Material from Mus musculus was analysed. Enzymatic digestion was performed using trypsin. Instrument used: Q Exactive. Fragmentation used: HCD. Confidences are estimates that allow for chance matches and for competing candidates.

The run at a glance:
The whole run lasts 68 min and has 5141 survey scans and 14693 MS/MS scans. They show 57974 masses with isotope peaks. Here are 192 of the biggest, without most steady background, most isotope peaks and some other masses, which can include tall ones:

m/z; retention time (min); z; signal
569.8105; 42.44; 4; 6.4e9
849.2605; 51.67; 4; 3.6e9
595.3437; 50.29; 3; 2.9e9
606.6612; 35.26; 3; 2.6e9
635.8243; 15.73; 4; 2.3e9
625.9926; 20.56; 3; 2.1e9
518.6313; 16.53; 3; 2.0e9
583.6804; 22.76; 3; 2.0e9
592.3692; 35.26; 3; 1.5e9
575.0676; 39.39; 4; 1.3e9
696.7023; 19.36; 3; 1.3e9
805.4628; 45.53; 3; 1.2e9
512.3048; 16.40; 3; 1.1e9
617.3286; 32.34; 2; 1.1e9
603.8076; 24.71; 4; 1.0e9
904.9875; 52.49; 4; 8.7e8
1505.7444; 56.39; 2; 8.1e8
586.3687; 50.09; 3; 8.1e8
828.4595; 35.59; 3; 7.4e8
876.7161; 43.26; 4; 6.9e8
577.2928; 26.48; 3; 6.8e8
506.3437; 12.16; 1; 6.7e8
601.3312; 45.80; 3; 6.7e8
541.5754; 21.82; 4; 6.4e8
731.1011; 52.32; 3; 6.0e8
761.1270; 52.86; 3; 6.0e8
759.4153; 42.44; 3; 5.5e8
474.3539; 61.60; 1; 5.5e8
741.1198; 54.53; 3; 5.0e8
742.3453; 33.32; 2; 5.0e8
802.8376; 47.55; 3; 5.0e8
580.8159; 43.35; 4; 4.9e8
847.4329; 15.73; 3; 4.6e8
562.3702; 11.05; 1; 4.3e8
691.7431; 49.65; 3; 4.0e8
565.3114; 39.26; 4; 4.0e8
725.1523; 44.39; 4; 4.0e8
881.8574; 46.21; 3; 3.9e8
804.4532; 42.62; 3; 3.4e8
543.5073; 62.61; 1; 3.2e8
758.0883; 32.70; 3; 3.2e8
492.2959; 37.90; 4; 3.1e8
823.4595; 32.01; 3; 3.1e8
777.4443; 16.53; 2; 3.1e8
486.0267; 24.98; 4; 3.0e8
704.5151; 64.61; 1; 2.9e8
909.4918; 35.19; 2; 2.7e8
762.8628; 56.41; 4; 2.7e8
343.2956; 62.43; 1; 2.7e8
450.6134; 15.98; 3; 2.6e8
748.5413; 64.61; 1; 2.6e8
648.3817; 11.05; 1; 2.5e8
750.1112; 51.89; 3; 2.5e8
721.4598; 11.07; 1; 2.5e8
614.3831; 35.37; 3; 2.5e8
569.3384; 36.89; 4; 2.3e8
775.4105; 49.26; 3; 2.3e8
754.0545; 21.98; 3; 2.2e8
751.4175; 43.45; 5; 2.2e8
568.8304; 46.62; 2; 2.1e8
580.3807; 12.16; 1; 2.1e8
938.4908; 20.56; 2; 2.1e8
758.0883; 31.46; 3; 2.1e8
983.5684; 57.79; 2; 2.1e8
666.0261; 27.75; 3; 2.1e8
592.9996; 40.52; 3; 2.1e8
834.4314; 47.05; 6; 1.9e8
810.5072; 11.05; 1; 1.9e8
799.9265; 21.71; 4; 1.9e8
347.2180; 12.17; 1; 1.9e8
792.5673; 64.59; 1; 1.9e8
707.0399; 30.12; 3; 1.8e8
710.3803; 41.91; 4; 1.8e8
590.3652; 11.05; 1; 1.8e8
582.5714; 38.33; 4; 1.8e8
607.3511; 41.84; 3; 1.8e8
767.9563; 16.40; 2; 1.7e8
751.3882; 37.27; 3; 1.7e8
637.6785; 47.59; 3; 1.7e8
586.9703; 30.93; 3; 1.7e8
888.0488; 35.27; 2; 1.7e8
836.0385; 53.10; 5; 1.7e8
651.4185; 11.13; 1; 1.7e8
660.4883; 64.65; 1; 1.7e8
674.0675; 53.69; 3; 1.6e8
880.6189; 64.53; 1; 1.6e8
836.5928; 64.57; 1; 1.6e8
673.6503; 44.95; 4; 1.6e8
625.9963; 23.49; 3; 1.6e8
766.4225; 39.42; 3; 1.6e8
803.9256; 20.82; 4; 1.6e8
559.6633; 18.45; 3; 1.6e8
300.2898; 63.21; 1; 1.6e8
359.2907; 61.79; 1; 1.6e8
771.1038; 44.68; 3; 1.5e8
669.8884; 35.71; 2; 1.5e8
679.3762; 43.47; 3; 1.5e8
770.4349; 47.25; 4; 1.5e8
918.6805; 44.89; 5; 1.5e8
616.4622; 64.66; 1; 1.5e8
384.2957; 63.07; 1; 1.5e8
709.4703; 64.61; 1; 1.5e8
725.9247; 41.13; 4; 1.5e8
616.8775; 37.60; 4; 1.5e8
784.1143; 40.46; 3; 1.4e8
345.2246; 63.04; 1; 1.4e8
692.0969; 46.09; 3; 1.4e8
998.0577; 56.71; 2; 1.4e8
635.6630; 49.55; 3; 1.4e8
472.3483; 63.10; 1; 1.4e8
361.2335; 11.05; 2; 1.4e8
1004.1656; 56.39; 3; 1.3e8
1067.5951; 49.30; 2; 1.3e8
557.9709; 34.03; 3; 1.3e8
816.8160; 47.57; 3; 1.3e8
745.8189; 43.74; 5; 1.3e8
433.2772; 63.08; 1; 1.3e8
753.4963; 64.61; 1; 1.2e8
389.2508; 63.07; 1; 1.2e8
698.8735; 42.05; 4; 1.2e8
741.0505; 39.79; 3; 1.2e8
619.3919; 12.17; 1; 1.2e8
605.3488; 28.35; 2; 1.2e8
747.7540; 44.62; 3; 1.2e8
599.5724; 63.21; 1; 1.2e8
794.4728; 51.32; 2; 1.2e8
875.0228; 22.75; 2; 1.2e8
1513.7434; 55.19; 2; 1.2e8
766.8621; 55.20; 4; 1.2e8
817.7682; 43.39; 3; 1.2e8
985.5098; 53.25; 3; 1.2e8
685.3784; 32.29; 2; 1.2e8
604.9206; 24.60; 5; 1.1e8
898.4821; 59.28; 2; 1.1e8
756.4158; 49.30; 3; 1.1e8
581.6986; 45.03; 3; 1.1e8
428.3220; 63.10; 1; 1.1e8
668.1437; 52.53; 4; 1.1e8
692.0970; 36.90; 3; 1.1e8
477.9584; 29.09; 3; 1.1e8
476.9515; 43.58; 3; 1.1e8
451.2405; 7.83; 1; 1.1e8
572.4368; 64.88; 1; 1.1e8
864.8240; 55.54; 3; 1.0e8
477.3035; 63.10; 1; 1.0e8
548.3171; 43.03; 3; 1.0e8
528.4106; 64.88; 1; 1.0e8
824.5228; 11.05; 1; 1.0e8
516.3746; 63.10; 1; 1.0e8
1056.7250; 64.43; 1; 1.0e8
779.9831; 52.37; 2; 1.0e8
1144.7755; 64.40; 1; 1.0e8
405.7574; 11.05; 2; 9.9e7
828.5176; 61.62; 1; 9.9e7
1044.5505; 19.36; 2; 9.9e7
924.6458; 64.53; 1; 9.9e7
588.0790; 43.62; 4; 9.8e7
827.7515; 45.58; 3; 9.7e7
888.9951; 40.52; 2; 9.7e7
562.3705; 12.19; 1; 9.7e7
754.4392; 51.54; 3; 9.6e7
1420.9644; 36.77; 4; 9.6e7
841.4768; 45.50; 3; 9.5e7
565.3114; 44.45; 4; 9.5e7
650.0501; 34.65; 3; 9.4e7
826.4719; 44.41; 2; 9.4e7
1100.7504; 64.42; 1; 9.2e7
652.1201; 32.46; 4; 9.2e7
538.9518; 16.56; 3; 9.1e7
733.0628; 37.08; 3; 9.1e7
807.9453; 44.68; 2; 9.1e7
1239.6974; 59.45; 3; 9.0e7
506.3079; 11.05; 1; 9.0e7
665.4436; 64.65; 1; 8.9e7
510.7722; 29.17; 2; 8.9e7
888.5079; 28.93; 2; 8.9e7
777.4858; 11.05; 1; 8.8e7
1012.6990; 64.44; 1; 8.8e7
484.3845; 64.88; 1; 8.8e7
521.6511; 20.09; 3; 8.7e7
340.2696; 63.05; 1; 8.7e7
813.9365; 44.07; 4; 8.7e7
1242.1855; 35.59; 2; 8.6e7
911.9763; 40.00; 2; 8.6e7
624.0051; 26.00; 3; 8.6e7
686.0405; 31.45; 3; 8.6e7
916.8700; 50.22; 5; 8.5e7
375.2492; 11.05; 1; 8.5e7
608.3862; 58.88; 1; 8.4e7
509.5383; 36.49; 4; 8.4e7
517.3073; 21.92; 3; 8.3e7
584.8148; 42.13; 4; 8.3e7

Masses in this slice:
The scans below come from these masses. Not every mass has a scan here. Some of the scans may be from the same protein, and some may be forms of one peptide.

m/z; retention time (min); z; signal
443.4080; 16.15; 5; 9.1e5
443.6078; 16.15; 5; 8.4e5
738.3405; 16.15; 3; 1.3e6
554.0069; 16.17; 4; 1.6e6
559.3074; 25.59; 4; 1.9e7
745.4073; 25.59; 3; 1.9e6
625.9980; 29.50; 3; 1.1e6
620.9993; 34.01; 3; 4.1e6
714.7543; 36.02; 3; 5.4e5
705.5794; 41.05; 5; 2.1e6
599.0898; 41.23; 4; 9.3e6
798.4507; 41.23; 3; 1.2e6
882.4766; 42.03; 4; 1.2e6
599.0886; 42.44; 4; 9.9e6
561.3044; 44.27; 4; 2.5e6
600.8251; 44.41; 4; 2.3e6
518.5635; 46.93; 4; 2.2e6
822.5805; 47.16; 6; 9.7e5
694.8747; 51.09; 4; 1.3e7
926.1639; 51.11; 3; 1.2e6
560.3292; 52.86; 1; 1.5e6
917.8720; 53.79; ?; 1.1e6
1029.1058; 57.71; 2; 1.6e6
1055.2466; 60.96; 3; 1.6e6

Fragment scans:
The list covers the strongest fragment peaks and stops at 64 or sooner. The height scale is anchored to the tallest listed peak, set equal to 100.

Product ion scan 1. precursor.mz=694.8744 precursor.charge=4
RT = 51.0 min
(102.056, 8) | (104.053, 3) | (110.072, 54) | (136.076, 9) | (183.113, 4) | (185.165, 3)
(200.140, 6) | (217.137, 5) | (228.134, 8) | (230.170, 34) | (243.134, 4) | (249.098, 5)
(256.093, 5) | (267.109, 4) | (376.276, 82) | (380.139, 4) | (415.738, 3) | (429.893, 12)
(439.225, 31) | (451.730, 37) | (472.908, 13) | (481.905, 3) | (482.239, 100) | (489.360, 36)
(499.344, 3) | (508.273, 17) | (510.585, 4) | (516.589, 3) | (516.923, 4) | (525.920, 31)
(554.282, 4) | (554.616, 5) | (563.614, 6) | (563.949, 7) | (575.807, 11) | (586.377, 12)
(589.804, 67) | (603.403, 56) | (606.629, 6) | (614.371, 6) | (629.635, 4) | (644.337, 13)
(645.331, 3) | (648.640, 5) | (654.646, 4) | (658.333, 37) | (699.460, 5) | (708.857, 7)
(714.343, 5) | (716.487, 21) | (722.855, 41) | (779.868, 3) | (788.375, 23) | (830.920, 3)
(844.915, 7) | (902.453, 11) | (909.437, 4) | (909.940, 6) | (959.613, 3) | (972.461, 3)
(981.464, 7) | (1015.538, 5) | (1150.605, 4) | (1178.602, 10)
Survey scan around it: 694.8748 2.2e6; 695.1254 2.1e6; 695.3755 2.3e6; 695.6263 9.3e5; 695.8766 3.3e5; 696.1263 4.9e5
Annotated peaks:
m/z 482.239: b10(3+)
m/z 376.276: y1
m/z 589.804: b8(2+)
m/z 603.403: y3
m/z 110.072: imm(H)
m/z 722.855: b10(2+)
m/z 451.730: b6(2+)
m/z 658.333: b9(2+)
m/z 489.360: y2
m/z 230.170: cleaved tag
m/z 439.225: b9(3+)
m/z 525.920: b11(3+)
m/z 788.375: b11(2+)
m/z 716.487: y4
m/z 508.273: b7(2+)
m/z 586.377: y3-NH3
m/z 902.453: b6
m/z 1178.602: b8
m/z 136.076: imm(Y)
m/z 228.134: int IN
m/z 102.056: imm(E)
m/z 981.464: b15(2+)
m/z 563.949: b12(3+)+i
m/z 844.915: b12(2+)
m/z 200.140: int IN-CO
m/z 909.940: b13(2+)+i
m/z 563.614: b12(3+)
m/z 606.629: b13(3+)
m/z 249.098: int HE-H2O
m/z 699.460: y4-NH3
m/z 714.343: b10-NH3(2+)
m/z 1015.538: b7
m/z 267.109: int HE
m/z 1150.605: a8
m/z 909.437: b13(2+)
m/z 654.646: b15(3+)
m/z 243.134: int IE
m/z 972.461: b15-H2O(2+)
m/z 104.053: imm(M)
m/z 959.613: y7
m/z 779.868: b11-NH3(2+)
Peptide: (+229.16)-TREGNDLYHEMIESGVINLK(+229.16) (99%)

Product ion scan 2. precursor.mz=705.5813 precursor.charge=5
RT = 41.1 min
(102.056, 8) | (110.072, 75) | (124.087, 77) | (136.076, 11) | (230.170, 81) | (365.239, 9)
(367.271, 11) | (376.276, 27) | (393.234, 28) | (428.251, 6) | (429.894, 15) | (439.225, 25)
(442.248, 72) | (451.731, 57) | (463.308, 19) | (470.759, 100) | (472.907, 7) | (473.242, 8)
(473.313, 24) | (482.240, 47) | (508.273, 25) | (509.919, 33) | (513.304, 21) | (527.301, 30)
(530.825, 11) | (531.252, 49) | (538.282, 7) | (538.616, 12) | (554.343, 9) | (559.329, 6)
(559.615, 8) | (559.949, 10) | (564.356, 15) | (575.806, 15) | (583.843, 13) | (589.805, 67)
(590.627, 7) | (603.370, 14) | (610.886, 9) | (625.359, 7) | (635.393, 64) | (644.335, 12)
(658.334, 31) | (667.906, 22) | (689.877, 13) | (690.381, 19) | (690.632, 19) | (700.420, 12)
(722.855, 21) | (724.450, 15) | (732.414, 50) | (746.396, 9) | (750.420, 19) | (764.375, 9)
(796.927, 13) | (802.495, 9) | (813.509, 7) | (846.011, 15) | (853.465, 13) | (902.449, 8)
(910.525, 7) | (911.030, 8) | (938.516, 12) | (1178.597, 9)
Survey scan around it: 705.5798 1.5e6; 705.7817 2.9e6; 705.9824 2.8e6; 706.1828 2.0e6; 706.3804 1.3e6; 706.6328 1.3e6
Relative to scan 1, the neutral mass is about 747.40 Da heavier. The peaks in common include that scan's b7(2+), b8, b8(2+), b9(2+), b9(3+), b10(2+), b10(3+) and y1.
Annotated peaks:
m/z 230.170: cleaved tag
m/z 110.072: imm(H)
m/z 589.805: b8(2+)
m/z 635.393: y4
m/z 451.731: b6(2+)
m/z 732.414: y5-H2O
m/z 531.252: b11(3+)
m/z 482.240: b10(3+)
m/z 658.334: b9(2+)
m/z 376.276: y1
m/z 439.225: b9(3+)
m/z 508.273: b7(2+)
m/z 667.906: y8(2+)
m/z 722.855: b10(2+)
m/z 463.308: y2
m/z 750.420: y5
m/z 846.011: y12(2+)
m/z 564.356: y3
m/z 724.450: y9(2+)
m/z 700.420: int NLK(+229.16)D
m/z 136.076: imm(Y)
m/z 610.886: y7(2+)
m/z 802.495: y11(2+)
m/z 554.343: y6(2+)
m/z 1178.597: b8
m/z 902.449: b6
m/z 911.030: y13(2+)+i
m/z 102.056: imm(E)
m/z 910.525: y13(2+)
Peptide: (+229.16)-TREGNDLYHEM(+15.99)IESGVINLK(+229.16)DATSK(+229.16) (99%)

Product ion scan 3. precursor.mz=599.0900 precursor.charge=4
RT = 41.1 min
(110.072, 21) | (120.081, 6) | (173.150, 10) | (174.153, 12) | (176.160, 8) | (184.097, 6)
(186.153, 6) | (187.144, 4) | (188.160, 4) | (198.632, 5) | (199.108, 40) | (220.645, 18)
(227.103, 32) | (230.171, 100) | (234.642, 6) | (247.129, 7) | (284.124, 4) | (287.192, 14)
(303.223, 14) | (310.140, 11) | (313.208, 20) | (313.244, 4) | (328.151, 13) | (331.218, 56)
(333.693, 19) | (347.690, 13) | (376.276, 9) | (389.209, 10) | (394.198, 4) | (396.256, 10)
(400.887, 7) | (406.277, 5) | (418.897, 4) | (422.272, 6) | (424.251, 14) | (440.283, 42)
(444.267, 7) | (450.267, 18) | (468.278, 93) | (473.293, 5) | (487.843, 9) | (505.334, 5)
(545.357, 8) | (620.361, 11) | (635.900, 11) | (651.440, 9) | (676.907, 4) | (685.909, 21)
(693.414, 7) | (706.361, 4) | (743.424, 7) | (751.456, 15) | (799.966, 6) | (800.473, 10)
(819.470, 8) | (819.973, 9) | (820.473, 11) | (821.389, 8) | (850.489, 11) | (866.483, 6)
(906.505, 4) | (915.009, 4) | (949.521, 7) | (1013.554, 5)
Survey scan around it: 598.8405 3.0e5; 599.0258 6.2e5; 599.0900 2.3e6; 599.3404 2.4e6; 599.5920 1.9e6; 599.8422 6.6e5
Annotated peaks:
m/z 230.171: cleaved tag
m/z 468.278: b2
m/z 331.218: b1
m/z 440.283: a2
m/z 199.108: int PE-CO
m/z 227.103: int PE
m/z 110.072: imm(H)
m/z 685.909: y6(2+)
m/z 450.267: b2-H2O
m/z 751.456: y3
m/z 303.223: a1
m/z 328.151: int PET
m/z 347.690: b4(2+)
m/z 850.489: y9(2+)
m/z 620.361: int DK(+229.16)F
m/z 310.140: int PET-H2O
m/z 389.209: b5-H2O(2+)
m/z 800.473: y8(2+)+i
m/z 376.276: y1
m/z 743.424: y7(2+)
m/z 234.642: b2(2+)
m/z 866.483: y4
m/z 799.966: y8(2+)
m/z 120.081: imm(F)
m/z 1013.554: y5
m/z 505.334: y2-H2O
m/z 473.293: int DK(+229.16)
m/z 906.505: y10-NH3(2+)
m/z 915.009: y10(2+)
m/z 676.907: y6-H2O(2+)
Peptide: (+229.16)-THPETLDK(+229.16)FDK(+100.02)FK(+229.16) (90%)

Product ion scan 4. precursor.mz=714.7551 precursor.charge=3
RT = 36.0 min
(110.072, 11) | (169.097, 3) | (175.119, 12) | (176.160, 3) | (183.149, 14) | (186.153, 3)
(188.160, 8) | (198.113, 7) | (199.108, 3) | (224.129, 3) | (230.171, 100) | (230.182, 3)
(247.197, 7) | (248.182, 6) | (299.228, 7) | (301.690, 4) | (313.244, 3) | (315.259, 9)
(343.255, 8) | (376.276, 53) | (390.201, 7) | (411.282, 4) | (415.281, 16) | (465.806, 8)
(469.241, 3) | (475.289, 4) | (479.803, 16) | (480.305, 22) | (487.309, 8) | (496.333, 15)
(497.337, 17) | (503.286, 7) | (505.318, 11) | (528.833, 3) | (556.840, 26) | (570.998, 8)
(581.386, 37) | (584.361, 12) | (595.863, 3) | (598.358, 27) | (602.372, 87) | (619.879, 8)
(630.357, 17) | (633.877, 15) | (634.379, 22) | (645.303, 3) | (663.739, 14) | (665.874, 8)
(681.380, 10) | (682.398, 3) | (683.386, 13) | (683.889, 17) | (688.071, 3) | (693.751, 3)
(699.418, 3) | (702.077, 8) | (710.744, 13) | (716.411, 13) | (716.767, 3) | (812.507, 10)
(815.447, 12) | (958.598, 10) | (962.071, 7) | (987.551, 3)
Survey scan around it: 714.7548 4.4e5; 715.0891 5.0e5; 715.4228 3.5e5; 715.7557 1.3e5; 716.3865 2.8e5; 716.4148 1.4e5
Annotated peaks:
m/z 230.171: cleaved tag
m/z 602.372: y3
m/z 376.276: y1
m/z 556.840: b6(2+)
m/z 630.357: b7(2+)
m/z 415.281: b3(2+)
m/z 479.803: b4(2+)
m/z 584.361: y3-H2O
m/z 505.318: y2
m/z 812.507: y5
m/z 958.598: b4
m/z 315.259: a1
m/z 665.874: b8(2+)
m/z 487.309: y2-H2O
m/z 343.255: b1
m/z 301.690: y3(2+)
Peptide: (+229.16)-IK(+229.16)EEPGM(+15.99)APIPEK(+229.16) (99%)

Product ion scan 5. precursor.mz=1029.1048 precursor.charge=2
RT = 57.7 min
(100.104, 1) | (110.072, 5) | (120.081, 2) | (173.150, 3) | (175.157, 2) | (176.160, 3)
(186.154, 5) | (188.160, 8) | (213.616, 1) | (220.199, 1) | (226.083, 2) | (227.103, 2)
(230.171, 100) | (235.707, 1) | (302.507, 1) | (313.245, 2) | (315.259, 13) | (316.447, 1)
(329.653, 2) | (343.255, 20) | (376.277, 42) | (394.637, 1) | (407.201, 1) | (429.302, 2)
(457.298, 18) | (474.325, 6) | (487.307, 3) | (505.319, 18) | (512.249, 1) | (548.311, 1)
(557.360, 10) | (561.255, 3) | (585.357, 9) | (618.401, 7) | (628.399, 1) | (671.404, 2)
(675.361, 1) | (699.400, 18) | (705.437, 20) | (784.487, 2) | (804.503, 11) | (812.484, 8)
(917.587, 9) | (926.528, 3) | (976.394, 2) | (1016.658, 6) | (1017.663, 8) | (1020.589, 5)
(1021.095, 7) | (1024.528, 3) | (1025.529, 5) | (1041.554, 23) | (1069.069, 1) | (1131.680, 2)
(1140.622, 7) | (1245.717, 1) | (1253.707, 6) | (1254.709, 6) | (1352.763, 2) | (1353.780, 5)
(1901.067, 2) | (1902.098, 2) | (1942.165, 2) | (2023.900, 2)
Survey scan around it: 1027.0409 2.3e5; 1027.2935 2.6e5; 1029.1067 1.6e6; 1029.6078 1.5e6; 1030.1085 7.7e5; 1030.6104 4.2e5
Annotated peaks:
m/z 230.171: cleaved tag
m/z 376.277: y1
m/z 1041.554: b7
m/z 343.255: b1
m/z 705.437: y4
m/z 699.400: b4
m/z 457.298: b2
m/z 505.319: y2
m/z 315.259: a1
m/z 804.503: y5
m/z 557.360: a3
m/z 585.357: b3
m/z 917.587: y6
m/z 812.484: b5
m/z 1140.622: b8
m/z 618.401: y3
m/z 1021.095: precursor-NH3(2+)+i
m/z 1016.658: y7
m/z 1254.709: b9+i
m/z 1253.707: b9
m/z 1020.589: precursor-NH3(2+)
m/z 1024.528: b7-NH3
m/z 926.528: b6
m/z 487.307: y2-H2O
m/z 429.302: a2
m/z 671.404: a4
m/z 1352.763: b10
m/z 784.487: a5
m/z 1131.680: y8
m/z 1245.717: y9
Peptide: (+229.16)-LNQNLNDVLVSLEK(+229.16) (99%)

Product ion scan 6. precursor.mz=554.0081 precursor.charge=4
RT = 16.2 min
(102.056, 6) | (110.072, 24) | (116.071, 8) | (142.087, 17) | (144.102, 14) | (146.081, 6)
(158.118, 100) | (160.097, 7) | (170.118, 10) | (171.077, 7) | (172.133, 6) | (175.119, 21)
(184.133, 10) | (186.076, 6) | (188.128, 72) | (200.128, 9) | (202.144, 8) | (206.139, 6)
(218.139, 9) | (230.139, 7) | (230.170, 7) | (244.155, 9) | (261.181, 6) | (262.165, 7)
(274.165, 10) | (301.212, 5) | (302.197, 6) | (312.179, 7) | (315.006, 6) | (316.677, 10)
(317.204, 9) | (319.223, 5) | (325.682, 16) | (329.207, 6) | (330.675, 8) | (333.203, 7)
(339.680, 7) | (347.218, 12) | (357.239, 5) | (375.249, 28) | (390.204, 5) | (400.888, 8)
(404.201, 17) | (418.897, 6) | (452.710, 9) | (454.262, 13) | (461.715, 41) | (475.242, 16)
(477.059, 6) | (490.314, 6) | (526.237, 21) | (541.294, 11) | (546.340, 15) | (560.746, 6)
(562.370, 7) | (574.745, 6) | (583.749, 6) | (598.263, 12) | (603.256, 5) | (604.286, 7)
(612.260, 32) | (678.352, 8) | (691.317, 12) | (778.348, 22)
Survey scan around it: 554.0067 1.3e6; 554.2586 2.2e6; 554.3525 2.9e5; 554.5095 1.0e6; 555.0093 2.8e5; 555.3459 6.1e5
Annotated peaks:
m/z 461.715: b6(2+)
m/z 612.260: b9(2+)
m/z 110.072: imm(H)
m/z 778.348: y6
m/z 175.119: y1
m/z 526.237: b7(2+)
m/z 404.201: b5(2+)
m/z 475.242: y3
m/z 454.262: b2
m/z 691.317: y5
m/z 541.294: b3
m/z 317.204: b1
m/z 452.710: b6-H2O(2+)
m/z 330.675: b4-H2O(2+)
m/z 678.352: b4
m/z 604.286: y4
m/z 339.680: b4(2+)
m/z 312.179: y2
m/z 230.170: cleaved tag
m/z 574.745: b8-H2O(2+)
m/z 583.749: b8(2+)
m/z 102.056: imm(E)
m/z 603.256: b9-H2O(2+)
Peptide: (+229.16)-SHSHEDEDGIVSSEYHR (99%)

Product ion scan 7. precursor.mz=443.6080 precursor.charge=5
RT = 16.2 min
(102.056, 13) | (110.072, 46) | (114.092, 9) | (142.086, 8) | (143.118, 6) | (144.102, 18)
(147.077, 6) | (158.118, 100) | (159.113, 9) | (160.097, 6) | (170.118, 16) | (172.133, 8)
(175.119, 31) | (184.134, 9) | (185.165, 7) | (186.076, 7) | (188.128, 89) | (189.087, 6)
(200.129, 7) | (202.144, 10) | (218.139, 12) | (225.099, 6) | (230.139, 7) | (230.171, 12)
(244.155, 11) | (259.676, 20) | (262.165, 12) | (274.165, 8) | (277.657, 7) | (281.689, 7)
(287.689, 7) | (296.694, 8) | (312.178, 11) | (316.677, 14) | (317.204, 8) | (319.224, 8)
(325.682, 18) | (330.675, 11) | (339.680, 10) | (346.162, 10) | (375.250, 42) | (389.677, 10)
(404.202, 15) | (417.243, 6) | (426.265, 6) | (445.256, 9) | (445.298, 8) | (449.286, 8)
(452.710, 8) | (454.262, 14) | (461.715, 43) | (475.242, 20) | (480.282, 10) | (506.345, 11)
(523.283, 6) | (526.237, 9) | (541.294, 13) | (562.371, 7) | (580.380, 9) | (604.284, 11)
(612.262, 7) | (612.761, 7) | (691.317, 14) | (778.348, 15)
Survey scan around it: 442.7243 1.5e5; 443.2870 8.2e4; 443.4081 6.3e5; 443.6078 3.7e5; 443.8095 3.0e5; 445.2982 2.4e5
Annotated peaks:
m/z 110.072: imm(H)
m/z 461.715: b6(2+)
m/z 175.119: y1
m/z 475.242: y3
m/z 404.202: b5(2+)
m/z 778.348: y6
m/z 454.262: b2
m/z 691.317: y5
m/z 541.294: b3
m/z 102.056: imm(E)
m/z 230.171: cleaved tag
m/z 330.675: b4-H2O(2+)
m/z 312.178: y2
m/z 604.284: y4
m/z 346.162: y5(2+)
m/z 389.677: y6(2+)
m/z 339.680: b4(2+)
m/z 526.237: b7(2+)
m/z 452.710: b6-H2O(2+)
m/z 317.204: b1
m/z 612.761: b9(2+)+i
m/z 612.262: b9(2+)
m/z 523.283: b3-H2O
m/z 426.265: a2
Peptide: (+229.16)-SHSHEDEDGIVSSEYHR at M+1 (99%)

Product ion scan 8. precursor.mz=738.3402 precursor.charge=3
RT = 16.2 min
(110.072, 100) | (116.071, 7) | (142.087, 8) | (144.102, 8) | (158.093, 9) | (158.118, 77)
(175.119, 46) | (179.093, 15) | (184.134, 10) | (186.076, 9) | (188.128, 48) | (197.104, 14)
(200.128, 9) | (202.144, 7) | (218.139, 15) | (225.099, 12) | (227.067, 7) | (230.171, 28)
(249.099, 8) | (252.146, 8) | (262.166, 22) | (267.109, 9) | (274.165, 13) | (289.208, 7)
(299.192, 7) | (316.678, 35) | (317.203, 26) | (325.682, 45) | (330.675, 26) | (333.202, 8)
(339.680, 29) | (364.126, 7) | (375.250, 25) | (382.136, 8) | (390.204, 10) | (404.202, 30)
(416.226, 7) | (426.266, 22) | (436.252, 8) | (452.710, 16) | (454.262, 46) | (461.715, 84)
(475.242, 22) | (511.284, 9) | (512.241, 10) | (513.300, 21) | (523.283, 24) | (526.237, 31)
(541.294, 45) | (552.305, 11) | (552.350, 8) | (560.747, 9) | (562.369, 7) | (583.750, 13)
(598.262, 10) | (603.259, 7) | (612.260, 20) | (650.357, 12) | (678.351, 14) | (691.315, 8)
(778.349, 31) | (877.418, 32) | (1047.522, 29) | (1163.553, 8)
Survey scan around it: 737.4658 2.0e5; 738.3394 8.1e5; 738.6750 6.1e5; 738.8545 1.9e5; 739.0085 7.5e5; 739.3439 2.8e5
The same neutral mass as scan 6, in a different charge state and at about the same time. Shared peaks include that scan's b6(2+), b7(2+), b8(2+), b9(2+), y1, y3, y5 and y6.
Annotated peaks:
m/z 110.072: imm(H)
m/z 461.715: b6(2+)
m/z 175.119: y1
m/z 454.262: b2
m/z 541.294: b3
m/z 877.418: y7
m/z 778.349: y6
m/z 526.237: b7(2+)
m/z 404.202: b5(2+)
m/z 339.680: b4(2+)
m/z 1047.522: y9
m/z 230.171: cleaved tag
m/z 330.675: b4-H2O(2+)
m/z 317.203: b1
m/z 523.283: b3-H2O
m/z 475.242: y3
m/z 426.266: a2
m/z 513.300: a3
m/z 612.260: b9(2+)
m/z 452.710: b6-H2O(2+)
m/z 678.351: b4
m/z 197.104: int HS-CO
m/z 583.750: b8(2+)
m/z 650.357: a4
m/z 225.099: int HS
m/z 267.109: int HE
m/z 158.093: y1-NH3
m/z 249.099: int HE-H2O
m/z 691.315: y5
m/z 382.136: int HED
m/z 436.252: b2-H2O
m/z 603.259: b9-H2O(2+)
m/z 364.126: int HED-H2O
m/z 289.208: a1
Peptide: (+229.16)-SHSHEDEDGIVSSEYHR (99%)

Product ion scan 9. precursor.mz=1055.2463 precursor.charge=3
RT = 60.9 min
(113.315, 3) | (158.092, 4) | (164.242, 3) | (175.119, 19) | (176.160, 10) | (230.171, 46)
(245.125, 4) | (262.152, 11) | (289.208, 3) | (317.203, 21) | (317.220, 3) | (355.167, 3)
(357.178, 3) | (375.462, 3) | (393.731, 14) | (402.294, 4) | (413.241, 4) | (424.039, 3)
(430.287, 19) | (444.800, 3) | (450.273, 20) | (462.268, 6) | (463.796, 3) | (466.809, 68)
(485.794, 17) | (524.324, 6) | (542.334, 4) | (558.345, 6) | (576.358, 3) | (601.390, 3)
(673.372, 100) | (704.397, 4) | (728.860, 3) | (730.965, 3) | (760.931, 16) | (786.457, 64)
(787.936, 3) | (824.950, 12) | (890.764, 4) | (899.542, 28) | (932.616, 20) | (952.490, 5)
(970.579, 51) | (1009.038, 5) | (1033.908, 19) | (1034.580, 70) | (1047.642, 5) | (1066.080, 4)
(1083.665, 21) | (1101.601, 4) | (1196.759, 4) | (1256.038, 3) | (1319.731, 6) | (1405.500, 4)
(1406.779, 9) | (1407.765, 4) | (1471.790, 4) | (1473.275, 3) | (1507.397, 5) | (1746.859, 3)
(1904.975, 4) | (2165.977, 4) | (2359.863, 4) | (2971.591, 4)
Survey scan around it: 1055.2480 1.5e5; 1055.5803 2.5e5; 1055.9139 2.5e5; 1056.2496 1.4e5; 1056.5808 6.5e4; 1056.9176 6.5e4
Annotated peaks:
m/z 673.372: b4
m/z 466.809: y6(2+)
m/z 786.457: b5
m/z 970.579: b7
m/z 230.171: cleaved tag
m/z 899.542: b6
m/z 1083.665: b8
m/z 317.203: b1
m/z 932.616: y6
m/z 1033.908: precursor-CH4SO(3+)
m/z 175.119: y1
m/z 430.287: b2
m/z 824.950: y12(2+)
m/z 262.152: y2
m/z 1406.779: y10
m/z 462.268: y4
m/z 558.345: b3
m/z 524.324: y7(2+)
m/z 1319.731: y9
m/z 1047.642: y7
m/z 245.125: y2-NH3
m/z 402.294: a2
m/z 2971.591: b23-H2O
m/z 158.092: y1-NH3
m/z 413.241: int DIIA
m/z 1196.759: b9
m/z 289.208: a1
m/z 357.178: int LQD
Peptide: (+229.16)-SLQDIIAILGM(+15.99)DELSE(+14.02)EDK(+229.16)LTVSR (45%); or (+229.16)-SLQDIIAILGM(+15.99)DELSEE(+14.02)DK(+229.16)LTVSR (45%)
The fragments leave the site open.

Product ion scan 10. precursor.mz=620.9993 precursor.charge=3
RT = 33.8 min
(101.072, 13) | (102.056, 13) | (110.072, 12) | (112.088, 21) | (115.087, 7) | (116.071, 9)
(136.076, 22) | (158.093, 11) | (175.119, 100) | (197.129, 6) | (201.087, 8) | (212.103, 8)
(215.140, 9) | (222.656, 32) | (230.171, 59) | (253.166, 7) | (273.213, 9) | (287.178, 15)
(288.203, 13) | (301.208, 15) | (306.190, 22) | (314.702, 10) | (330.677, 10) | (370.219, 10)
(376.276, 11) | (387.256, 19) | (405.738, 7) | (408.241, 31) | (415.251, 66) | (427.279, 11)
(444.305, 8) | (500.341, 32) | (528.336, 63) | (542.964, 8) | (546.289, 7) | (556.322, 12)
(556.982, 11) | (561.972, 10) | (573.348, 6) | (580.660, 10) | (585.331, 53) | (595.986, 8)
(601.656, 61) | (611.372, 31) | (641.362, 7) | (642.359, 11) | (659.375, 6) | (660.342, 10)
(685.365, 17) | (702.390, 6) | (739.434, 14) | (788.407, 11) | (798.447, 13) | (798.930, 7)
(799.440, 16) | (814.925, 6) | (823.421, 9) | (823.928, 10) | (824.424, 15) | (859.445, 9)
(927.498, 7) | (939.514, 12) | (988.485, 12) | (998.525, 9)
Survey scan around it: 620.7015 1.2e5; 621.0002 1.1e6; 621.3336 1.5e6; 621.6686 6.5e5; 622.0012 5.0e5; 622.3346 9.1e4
Annotated peaks:
m/z 175.119: y1
m/z 230.171: cleaved tag
m/z 222.656: y3(2+)
m/z 408.241: y6(2+)
m/z 112.088: imm(R-NH3)
m/z 685.365: y5-NH3
m/z 287.178: y4(2+)
m/z 288.203: y2
m/z 102.056: imm(E)
m/z 798.447: y6-NH3
m/z 556.322: y4-NH3
m/z 110.072: imm(H)
m/z 427.279: y3-NH3
m/z 158.093: y1-NH3
m/z 444.305: y3
m/z 573.348: y4
m/z 702.390: y5
Peptide: (+229.16)-HEAM(+15.99)ITDLEERLR at M+3 (95%)

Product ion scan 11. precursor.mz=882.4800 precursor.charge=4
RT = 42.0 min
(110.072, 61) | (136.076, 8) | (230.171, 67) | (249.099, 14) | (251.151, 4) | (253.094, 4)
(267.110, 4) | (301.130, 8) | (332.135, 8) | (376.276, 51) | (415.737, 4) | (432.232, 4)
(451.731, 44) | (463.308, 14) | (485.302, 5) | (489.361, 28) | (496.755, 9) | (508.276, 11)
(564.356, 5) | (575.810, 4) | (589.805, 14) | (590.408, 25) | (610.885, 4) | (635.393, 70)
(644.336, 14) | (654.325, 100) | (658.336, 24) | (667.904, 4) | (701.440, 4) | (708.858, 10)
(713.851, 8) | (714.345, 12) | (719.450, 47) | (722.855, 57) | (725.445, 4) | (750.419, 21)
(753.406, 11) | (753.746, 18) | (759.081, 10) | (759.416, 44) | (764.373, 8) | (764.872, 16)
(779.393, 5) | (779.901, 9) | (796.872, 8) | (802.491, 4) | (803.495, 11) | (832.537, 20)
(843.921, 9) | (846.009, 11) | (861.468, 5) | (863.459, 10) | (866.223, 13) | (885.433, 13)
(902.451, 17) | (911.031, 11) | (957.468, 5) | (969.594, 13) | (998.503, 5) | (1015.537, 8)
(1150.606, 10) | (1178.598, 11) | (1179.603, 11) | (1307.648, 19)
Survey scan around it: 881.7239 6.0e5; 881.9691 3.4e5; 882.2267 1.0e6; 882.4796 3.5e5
Annotated peaks:
m/z 635.393: y4
m/z 230.171: cleaved tag
m/z 110.072: imm(H)
m/z 722.855: b10(2+)
m/z 376.276: y1
m/z 451.731: b6(2+)
m/z 658.336: b9(2+)
m/z 750.419: y5
m/z 902.451: b6
m/z 589.805: b8(2+)
m/z 249.099: int HE-H2O
m/z 463.308: y2
m/z 885.433: b6-NH3
m/z 714.345: b10-NH3(2+)
m/z 846.009: y12(2+)
m/z 1179.603: b8+i
m/z 508.276: b7(2+)
m/z 1178.598: b8
m/z 1150.606: a8
m/z 301.130: int YH
m/z 713.851: b10-H2O(2+)
m/z 136.076: imm(Y)
m/z 1015.537: b7
m/z 998.503: b7-NH3
m/z 564.356: y3
m/z 267.110: int HE
m/z 610.885: y7(2+)
m/z 802.491: y11(2+)
m/z 667.904: y8(2+)
Peptide: (+229.16)-TREGNDLYHEM(+15.99)IESGVINLK(+229.16)DATSK(+229.16) at M+3 (98%)

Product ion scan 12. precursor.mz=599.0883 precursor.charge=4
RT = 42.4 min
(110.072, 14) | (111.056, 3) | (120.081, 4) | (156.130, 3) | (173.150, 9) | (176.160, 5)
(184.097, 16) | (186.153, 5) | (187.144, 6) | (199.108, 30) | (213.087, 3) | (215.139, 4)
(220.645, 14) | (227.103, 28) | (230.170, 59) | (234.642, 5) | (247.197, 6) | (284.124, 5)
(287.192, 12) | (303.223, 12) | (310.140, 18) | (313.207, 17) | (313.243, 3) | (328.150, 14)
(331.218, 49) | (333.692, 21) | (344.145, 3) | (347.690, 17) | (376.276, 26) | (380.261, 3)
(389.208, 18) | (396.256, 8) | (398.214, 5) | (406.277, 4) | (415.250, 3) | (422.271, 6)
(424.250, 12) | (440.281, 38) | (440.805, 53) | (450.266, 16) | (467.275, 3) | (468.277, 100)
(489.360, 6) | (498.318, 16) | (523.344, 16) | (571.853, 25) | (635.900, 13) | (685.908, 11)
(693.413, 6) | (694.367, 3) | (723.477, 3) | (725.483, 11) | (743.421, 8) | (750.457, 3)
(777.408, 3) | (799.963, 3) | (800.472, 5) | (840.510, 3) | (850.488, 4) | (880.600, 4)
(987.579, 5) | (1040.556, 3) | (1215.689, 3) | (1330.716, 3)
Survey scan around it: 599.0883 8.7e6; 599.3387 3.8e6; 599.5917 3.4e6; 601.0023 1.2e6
The same precursor as scan 3. A modification may sit on another residue here, which would move the fragments between the two sites. Recurring here: scan 3's b2, b2(2+), b4(2+), y1, y6(2+), y7(2+), y8(2+) and y9(2+).
Annotated peaks:
m/z 468.277: b2
m/z 230.170: cleaved tag
m/z 440.805: y3(2+)
m/z 331.218: b1
m/z 440.281: a2
m/z 199.108: int PE-CO
m/z 227.103: int PE
m/z 376.276: y1
m/z 571.853: y5(2+)
m/z 310.140: int PET-H2O
m/z 389.208: b5-H2O(2+)
m/z 347.690: b4(2+)
m/z 450.266: b2-H2O
m/z 523.344: y2
m/z 498.318: y4(2+)
m/z 328.150: int PET
m/z 110.072: imm(H)
m/z 303.223: a1
m/z 685.908: y6(2+)
m/z 743.421: y7(2+)
m/z 187.144: int TL-CO
m/z 800.472: y8(2+)+i
m/z 234.642: b2(2+)
m/z 398.214: b5(2+)
m/z 850.488: y9(2+)
m/z 215.139: int TL
m/z 120.081: imm(F)
m/z 880.600: y3
m/z 694.367: b4
m/z 799.963: y8(2+)
m/z 344.145: int DK(+100.02)
m/z 777.408: b5-H2O
Peptide: (+229.16)-THPETLDK(+100.02)FDK(+229.16)FK(+229.16) (90%)

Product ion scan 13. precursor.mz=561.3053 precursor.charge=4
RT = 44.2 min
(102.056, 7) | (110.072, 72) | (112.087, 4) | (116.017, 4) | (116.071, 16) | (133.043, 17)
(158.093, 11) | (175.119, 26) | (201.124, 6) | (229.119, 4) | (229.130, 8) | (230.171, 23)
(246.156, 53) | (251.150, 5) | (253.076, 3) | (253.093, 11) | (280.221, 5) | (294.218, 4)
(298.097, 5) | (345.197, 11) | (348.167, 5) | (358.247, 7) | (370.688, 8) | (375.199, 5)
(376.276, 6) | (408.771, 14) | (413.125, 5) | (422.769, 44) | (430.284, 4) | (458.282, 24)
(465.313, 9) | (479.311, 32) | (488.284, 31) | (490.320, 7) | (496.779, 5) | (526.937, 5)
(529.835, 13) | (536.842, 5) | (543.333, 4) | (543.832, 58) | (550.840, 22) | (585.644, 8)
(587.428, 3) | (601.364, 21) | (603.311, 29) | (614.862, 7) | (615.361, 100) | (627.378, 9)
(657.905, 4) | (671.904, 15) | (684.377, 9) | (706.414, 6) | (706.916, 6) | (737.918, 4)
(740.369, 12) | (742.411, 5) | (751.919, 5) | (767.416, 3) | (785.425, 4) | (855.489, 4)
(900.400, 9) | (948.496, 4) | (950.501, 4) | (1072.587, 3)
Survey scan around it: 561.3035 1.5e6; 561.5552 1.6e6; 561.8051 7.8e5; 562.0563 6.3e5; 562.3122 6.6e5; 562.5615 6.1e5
Annotated peaks:
m/z 615.361: b6(2+)
m/z 110.072: imm(H)
m/z 543.832: b5(2+)
m/z 246.156: y2
m/z 422.769: b3(2+)
m/z 479.311: b4(2+)
m/z 488.284: y4
m/z 603.311: y5
m/z 175.119: y1
m/z 230.171: cleaved tag
m/z 133.043: imm(C(cam))
m/z 671.904: b7(2+)
m/z 740.369: y6
m/z 158.093: y1-NH3
m/z 253.093: int HD
m/z 900.400: y7
m/z 370.688: y6(2+)
m/z 585.644: b10(3+)
m/z 229.130: y2-NH3
m/z 102.056: imm(E)
m/z 358.247: b2(2+)
m/z 201.124: int DL-CO
m/z 413.125: int C(+57.02)HD
m/z 375.199: y3
m/z 298.097: int C(+57.02)H
m/z 751.919: b8(2+)
m/z 112.087: imm(R-NH3)
m/z 294.218: b1(2+)
m/z 229.119: int DL
m/z 587.428: b1
Peptide: (+229.16)-K(+229.16)QELEE(+14.02)IC(+57.02)HDLEAR (50%); or (+229.16)-K(+229.16)QELE(+14.02)EIC(+57.02)HDLEAR (40%)
The fragments leave the site open.

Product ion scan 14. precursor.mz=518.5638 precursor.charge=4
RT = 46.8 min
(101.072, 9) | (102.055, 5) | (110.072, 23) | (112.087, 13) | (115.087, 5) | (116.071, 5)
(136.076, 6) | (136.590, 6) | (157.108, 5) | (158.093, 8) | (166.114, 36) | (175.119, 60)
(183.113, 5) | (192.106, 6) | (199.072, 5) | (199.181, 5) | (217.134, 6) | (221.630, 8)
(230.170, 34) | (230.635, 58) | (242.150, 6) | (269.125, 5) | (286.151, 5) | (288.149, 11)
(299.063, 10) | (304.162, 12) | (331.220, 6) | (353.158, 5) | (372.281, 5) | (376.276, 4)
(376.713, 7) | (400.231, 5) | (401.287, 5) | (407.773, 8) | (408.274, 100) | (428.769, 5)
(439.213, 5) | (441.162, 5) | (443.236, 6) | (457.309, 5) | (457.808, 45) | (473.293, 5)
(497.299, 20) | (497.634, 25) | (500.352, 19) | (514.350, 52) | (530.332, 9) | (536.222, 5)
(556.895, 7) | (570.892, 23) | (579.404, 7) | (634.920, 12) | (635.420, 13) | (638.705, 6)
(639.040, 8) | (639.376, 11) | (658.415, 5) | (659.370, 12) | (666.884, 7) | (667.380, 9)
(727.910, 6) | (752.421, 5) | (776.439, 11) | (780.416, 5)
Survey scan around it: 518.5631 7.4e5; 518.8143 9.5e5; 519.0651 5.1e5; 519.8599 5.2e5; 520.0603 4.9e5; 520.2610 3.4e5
Annotated peaks:
m/z 408.274: b3(2+)
m/z 175.119: y1
m/z 230.635: y3(2+)
m/z 514.350: b5(2+)
m/z 457.808: b4(2+)
m/z 166.114: y2(2+)
m/z 230.170: cleaved tag
m/z 570.892: b6(2+)
m/z 112.087: imm(R-NH3)
m/z 635.420: b7(2+)+i
m/z 634.920: b7(2+)
m/z 288.149: y4(2+)
m/z 101.072: imm(Q)
m/z 158.093: y1-NH3
m/z 221.630: y3-H2O(2+)
m/z 443.236: y3-NH3
m/z 331.220: y2
m/z 242.150: int LQ
m/z 102.055: imm(E)
m/z 157.108: y1-H2O
m/z 286.151: int ER
m/z 473.293: int K(+229.16)D
Peptide: (+229.16)-LK(+229.16)DVLLQVEDERR (99%)

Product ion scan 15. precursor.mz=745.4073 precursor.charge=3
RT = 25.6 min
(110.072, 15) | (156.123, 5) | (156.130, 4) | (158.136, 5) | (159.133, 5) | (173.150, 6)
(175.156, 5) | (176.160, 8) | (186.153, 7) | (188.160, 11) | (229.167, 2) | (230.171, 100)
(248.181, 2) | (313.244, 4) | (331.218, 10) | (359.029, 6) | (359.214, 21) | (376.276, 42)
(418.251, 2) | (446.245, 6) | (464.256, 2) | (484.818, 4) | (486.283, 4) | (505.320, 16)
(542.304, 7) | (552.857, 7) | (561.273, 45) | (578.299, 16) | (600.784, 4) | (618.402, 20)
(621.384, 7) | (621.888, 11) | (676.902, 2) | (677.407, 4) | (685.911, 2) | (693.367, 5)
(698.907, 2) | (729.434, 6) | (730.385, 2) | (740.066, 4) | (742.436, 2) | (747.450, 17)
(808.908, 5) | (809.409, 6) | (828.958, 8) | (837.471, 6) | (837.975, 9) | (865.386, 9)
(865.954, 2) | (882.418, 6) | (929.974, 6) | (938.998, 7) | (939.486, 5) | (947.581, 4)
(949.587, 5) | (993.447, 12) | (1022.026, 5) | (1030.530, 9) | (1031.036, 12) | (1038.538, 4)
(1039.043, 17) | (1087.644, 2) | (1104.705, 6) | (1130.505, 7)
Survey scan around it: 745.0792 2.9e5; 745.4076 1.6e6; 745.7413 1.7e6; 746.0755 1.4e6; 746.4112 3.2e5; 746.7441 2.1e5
Annotated peaks:
m/z 230.171: cleaved tag
m/z 561.273: b3
m/z 376.276: y1
m/z 359.214: b1
m/z 618.402: y3
m/z 747.450: y4
m/z 505.320: y2
m/z 110.072: imm(H)
m/z 993.447: b6
m/z 331.218: a1
m/z 865.386: b5
m/z 837.975: y9(2+)+i
m/z 828.958: y9-NH3(2+)
m/z 552.857: y5(2+)
m/z 621.384: y6(2+)
m/z 1130.505: b7
m/z 929.974: b11(2+)
m/z 809.409: b9(2+)+i
m/z 446.245: b2
m/z 837.471: y9(2+)
m/z 1104.705: y5
m/z 729.434: y4-H2O
m/z 808.908: b9(2+)
m/z 742.436: y8(2+)
m/z 676.902: y7-NH3(2+)
m/z 418.251: a2
Peptide: (+229.16)-ESDW(+3.99)NQHK(+229.16)ELEK(+229.16) (90%)

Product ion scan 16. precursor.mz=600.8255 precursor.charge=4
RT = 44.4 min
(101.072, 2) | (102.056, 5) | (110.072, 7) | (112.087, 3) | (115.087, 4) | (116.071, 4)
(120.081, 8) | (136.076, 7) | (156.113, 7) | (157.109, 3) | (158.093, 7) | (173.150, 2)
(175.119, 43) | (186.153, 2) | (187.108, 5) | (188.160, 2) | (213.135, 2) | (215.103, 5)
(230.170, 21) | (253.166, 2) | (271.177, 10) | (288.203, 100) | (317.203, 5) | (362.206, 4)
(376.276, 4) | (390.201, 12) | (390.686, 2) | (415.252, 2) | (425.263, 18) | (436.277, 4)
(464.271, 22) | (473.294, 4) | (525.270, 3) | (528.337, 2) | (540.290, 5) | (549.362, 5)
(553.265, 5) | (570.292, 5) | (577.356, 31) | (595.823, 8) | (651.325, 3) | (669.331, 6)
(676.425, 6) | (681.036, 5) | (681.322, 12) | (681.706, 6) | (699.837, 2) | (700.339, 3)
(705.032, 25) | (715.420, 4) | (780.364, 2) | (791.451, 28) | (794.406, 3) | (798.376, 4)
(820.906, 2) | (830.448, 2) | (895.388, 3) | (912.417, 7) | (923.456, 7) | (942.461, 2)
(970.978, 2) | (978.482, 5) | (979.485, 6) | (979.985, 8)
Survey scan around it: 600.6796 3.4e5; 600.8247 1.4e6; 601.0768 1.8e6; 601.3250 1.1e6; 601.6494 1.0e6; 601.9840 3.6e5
Annotated peaks:
m/z 288.203: y2
m/z 175.119: y1
m/z 705.032: b13(3+)
m/z 230.170: cleaved tag
m/z 390.201: b1
m/z 681.322: b3
m/z 271.177: y2-NH3
m/z 120.081: imm(F)
m/z 136.076: imm(Y)
m/z 923.456: b5
m/z 158.093: y1-NH3
m/z 553.265: b2
m/z 102.056: imm(E)
m/z 715.420: int DLEK(+229.16)
m/z 362.206: a1
m/z 473.294: int K(+229.16)D
m/z 794.406: b4
m/z 112.087: imm(R-NH3)
m/z 700.339: b9(2+)+i
m/z 157.109: y1-H2O
m/z 525.270: a2
m/z 820.906: b11(2+)
m/z 101.072: imm(Q)
m/z 699.837: b9(2+)
Peptide: (+229.16)-C(+57.02)YQLEFGRDLEK(+229.16)DIR (99%)

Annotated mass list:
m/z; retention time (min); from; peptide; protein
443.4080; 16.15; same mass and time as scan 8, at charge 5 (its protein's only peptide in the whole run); (+229.16)-SHSHEDEDGIVSSEYHR; Hrc (rests on one peptide)
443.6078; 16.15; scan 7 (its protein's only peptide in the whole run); (+229.16)-SHSHEDEDGIVSSEYHR at M+1; Hrc (rests on one peptide)
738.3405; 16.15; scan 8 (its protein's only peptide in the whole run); (+229.16)-SHSHEDEDGIVSSEYHR; Hrc (rests on one peptide)
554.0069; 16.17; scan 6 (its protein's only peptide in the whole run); (+229.16)-SHSHEDEDGIVSSEYHR; Hrc (rests on one peptide)
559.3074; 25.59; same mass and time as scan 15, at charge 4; (+229.16)-ESDW(+3.99)NQHK(+229.16)ELEK(+229.16); Bin1
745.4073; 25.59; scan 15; (+229.16)-ESDW(+3.99)NQHK(+229.16)ELEK(+229.16); Bin1
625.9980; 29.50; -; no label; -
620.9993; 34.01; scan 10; (+229.16)-HEAM(+15.99)ITDLEERLR at M+3; Myh9
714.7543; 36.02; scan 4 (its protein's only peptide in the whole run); (+229.16)-IK(+229.16)EEPGM(+15.99)APIPEK(+229.16); Rsbn1l (rests on one peptide)
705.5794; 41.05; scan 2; (+229.16)-TREGNDLYHEM(+15.99)IESGVINLK(+229.16)DATSK(+229.16); Atp5f1b
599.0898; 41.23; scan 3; (+229.16)-THPETLDK(+229.16)FDK(+100.02)FK(+229.16); Mb
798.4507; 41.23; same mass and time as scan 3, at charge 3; (+229.16)-THPETLDK(+229.16)FDK(+100.02)FK(+229.16); Mb
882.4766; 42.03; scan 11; (+229.16)-TREGNDLYHEM(+15.99)IESGVINLK(+229.16)DATSK(+229.16) at M+3; Atp5f1b
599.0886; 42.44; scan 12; (+229.16)-THPETLDK(+100.02)FDK(+229.16)FK(+229.16); Mb
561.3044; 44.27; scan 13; (+229.16)-K(+229.16)QELEE(+14.02)IC(+57.02)HDLEAR (site uncertain); Myh9
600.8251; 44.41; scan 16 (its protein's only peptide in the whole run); (+229.16)-C(+57.02)YQLEFGRDLEK(+229.16)DIR; Anxa7 (rests on one peptide)
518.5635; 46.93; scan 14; (+229.16)-LK(+229.16)DVLLQVEDERR; Myh9
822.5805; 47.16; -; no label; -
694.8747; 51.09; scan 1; (+229.16)-TREGNDLYHEMIESGVINLK(+229.16); Atp5f1b
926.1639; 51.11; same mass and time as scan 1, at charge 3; (+229.16)-TREGNDLYHEMIESGVINLK(+229.16); Atp5f1b
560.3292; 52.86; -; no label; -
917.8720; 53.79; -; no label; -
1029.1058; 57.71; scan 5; (+229.16)-LNQNLNDVLVSLEK(+229.16); Bin1
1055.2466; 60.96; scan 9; (+229.16)-SLQDIIAILGM(+15.99)DELSE(+14.02)EDK(+229.16)LTVSR (site uncertain); Atp5f1b

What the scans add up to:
- Scans 1, 2, 9 and 11: 3 peptides of ATP synthase F(1) complex catalytic subunit beta, mitochondrial (Atp5f1b, P56480). These scans cover residues 240-264 and 433-456 of its 529 residues.
- Scans 5 and 15: 2 peptides of Myc box-dependent-interacting protein 1 (Bin1, O08539). These scans cover residues 259-272 and 563-574 of its 588 residues.
- Scans 10, 13 and 14: 3 peptides of Myosin-9 (Myh9, Q8VDD5). These scans cover residues 910-923, 1025-1037 and 1844-1856 of its 1960 residues.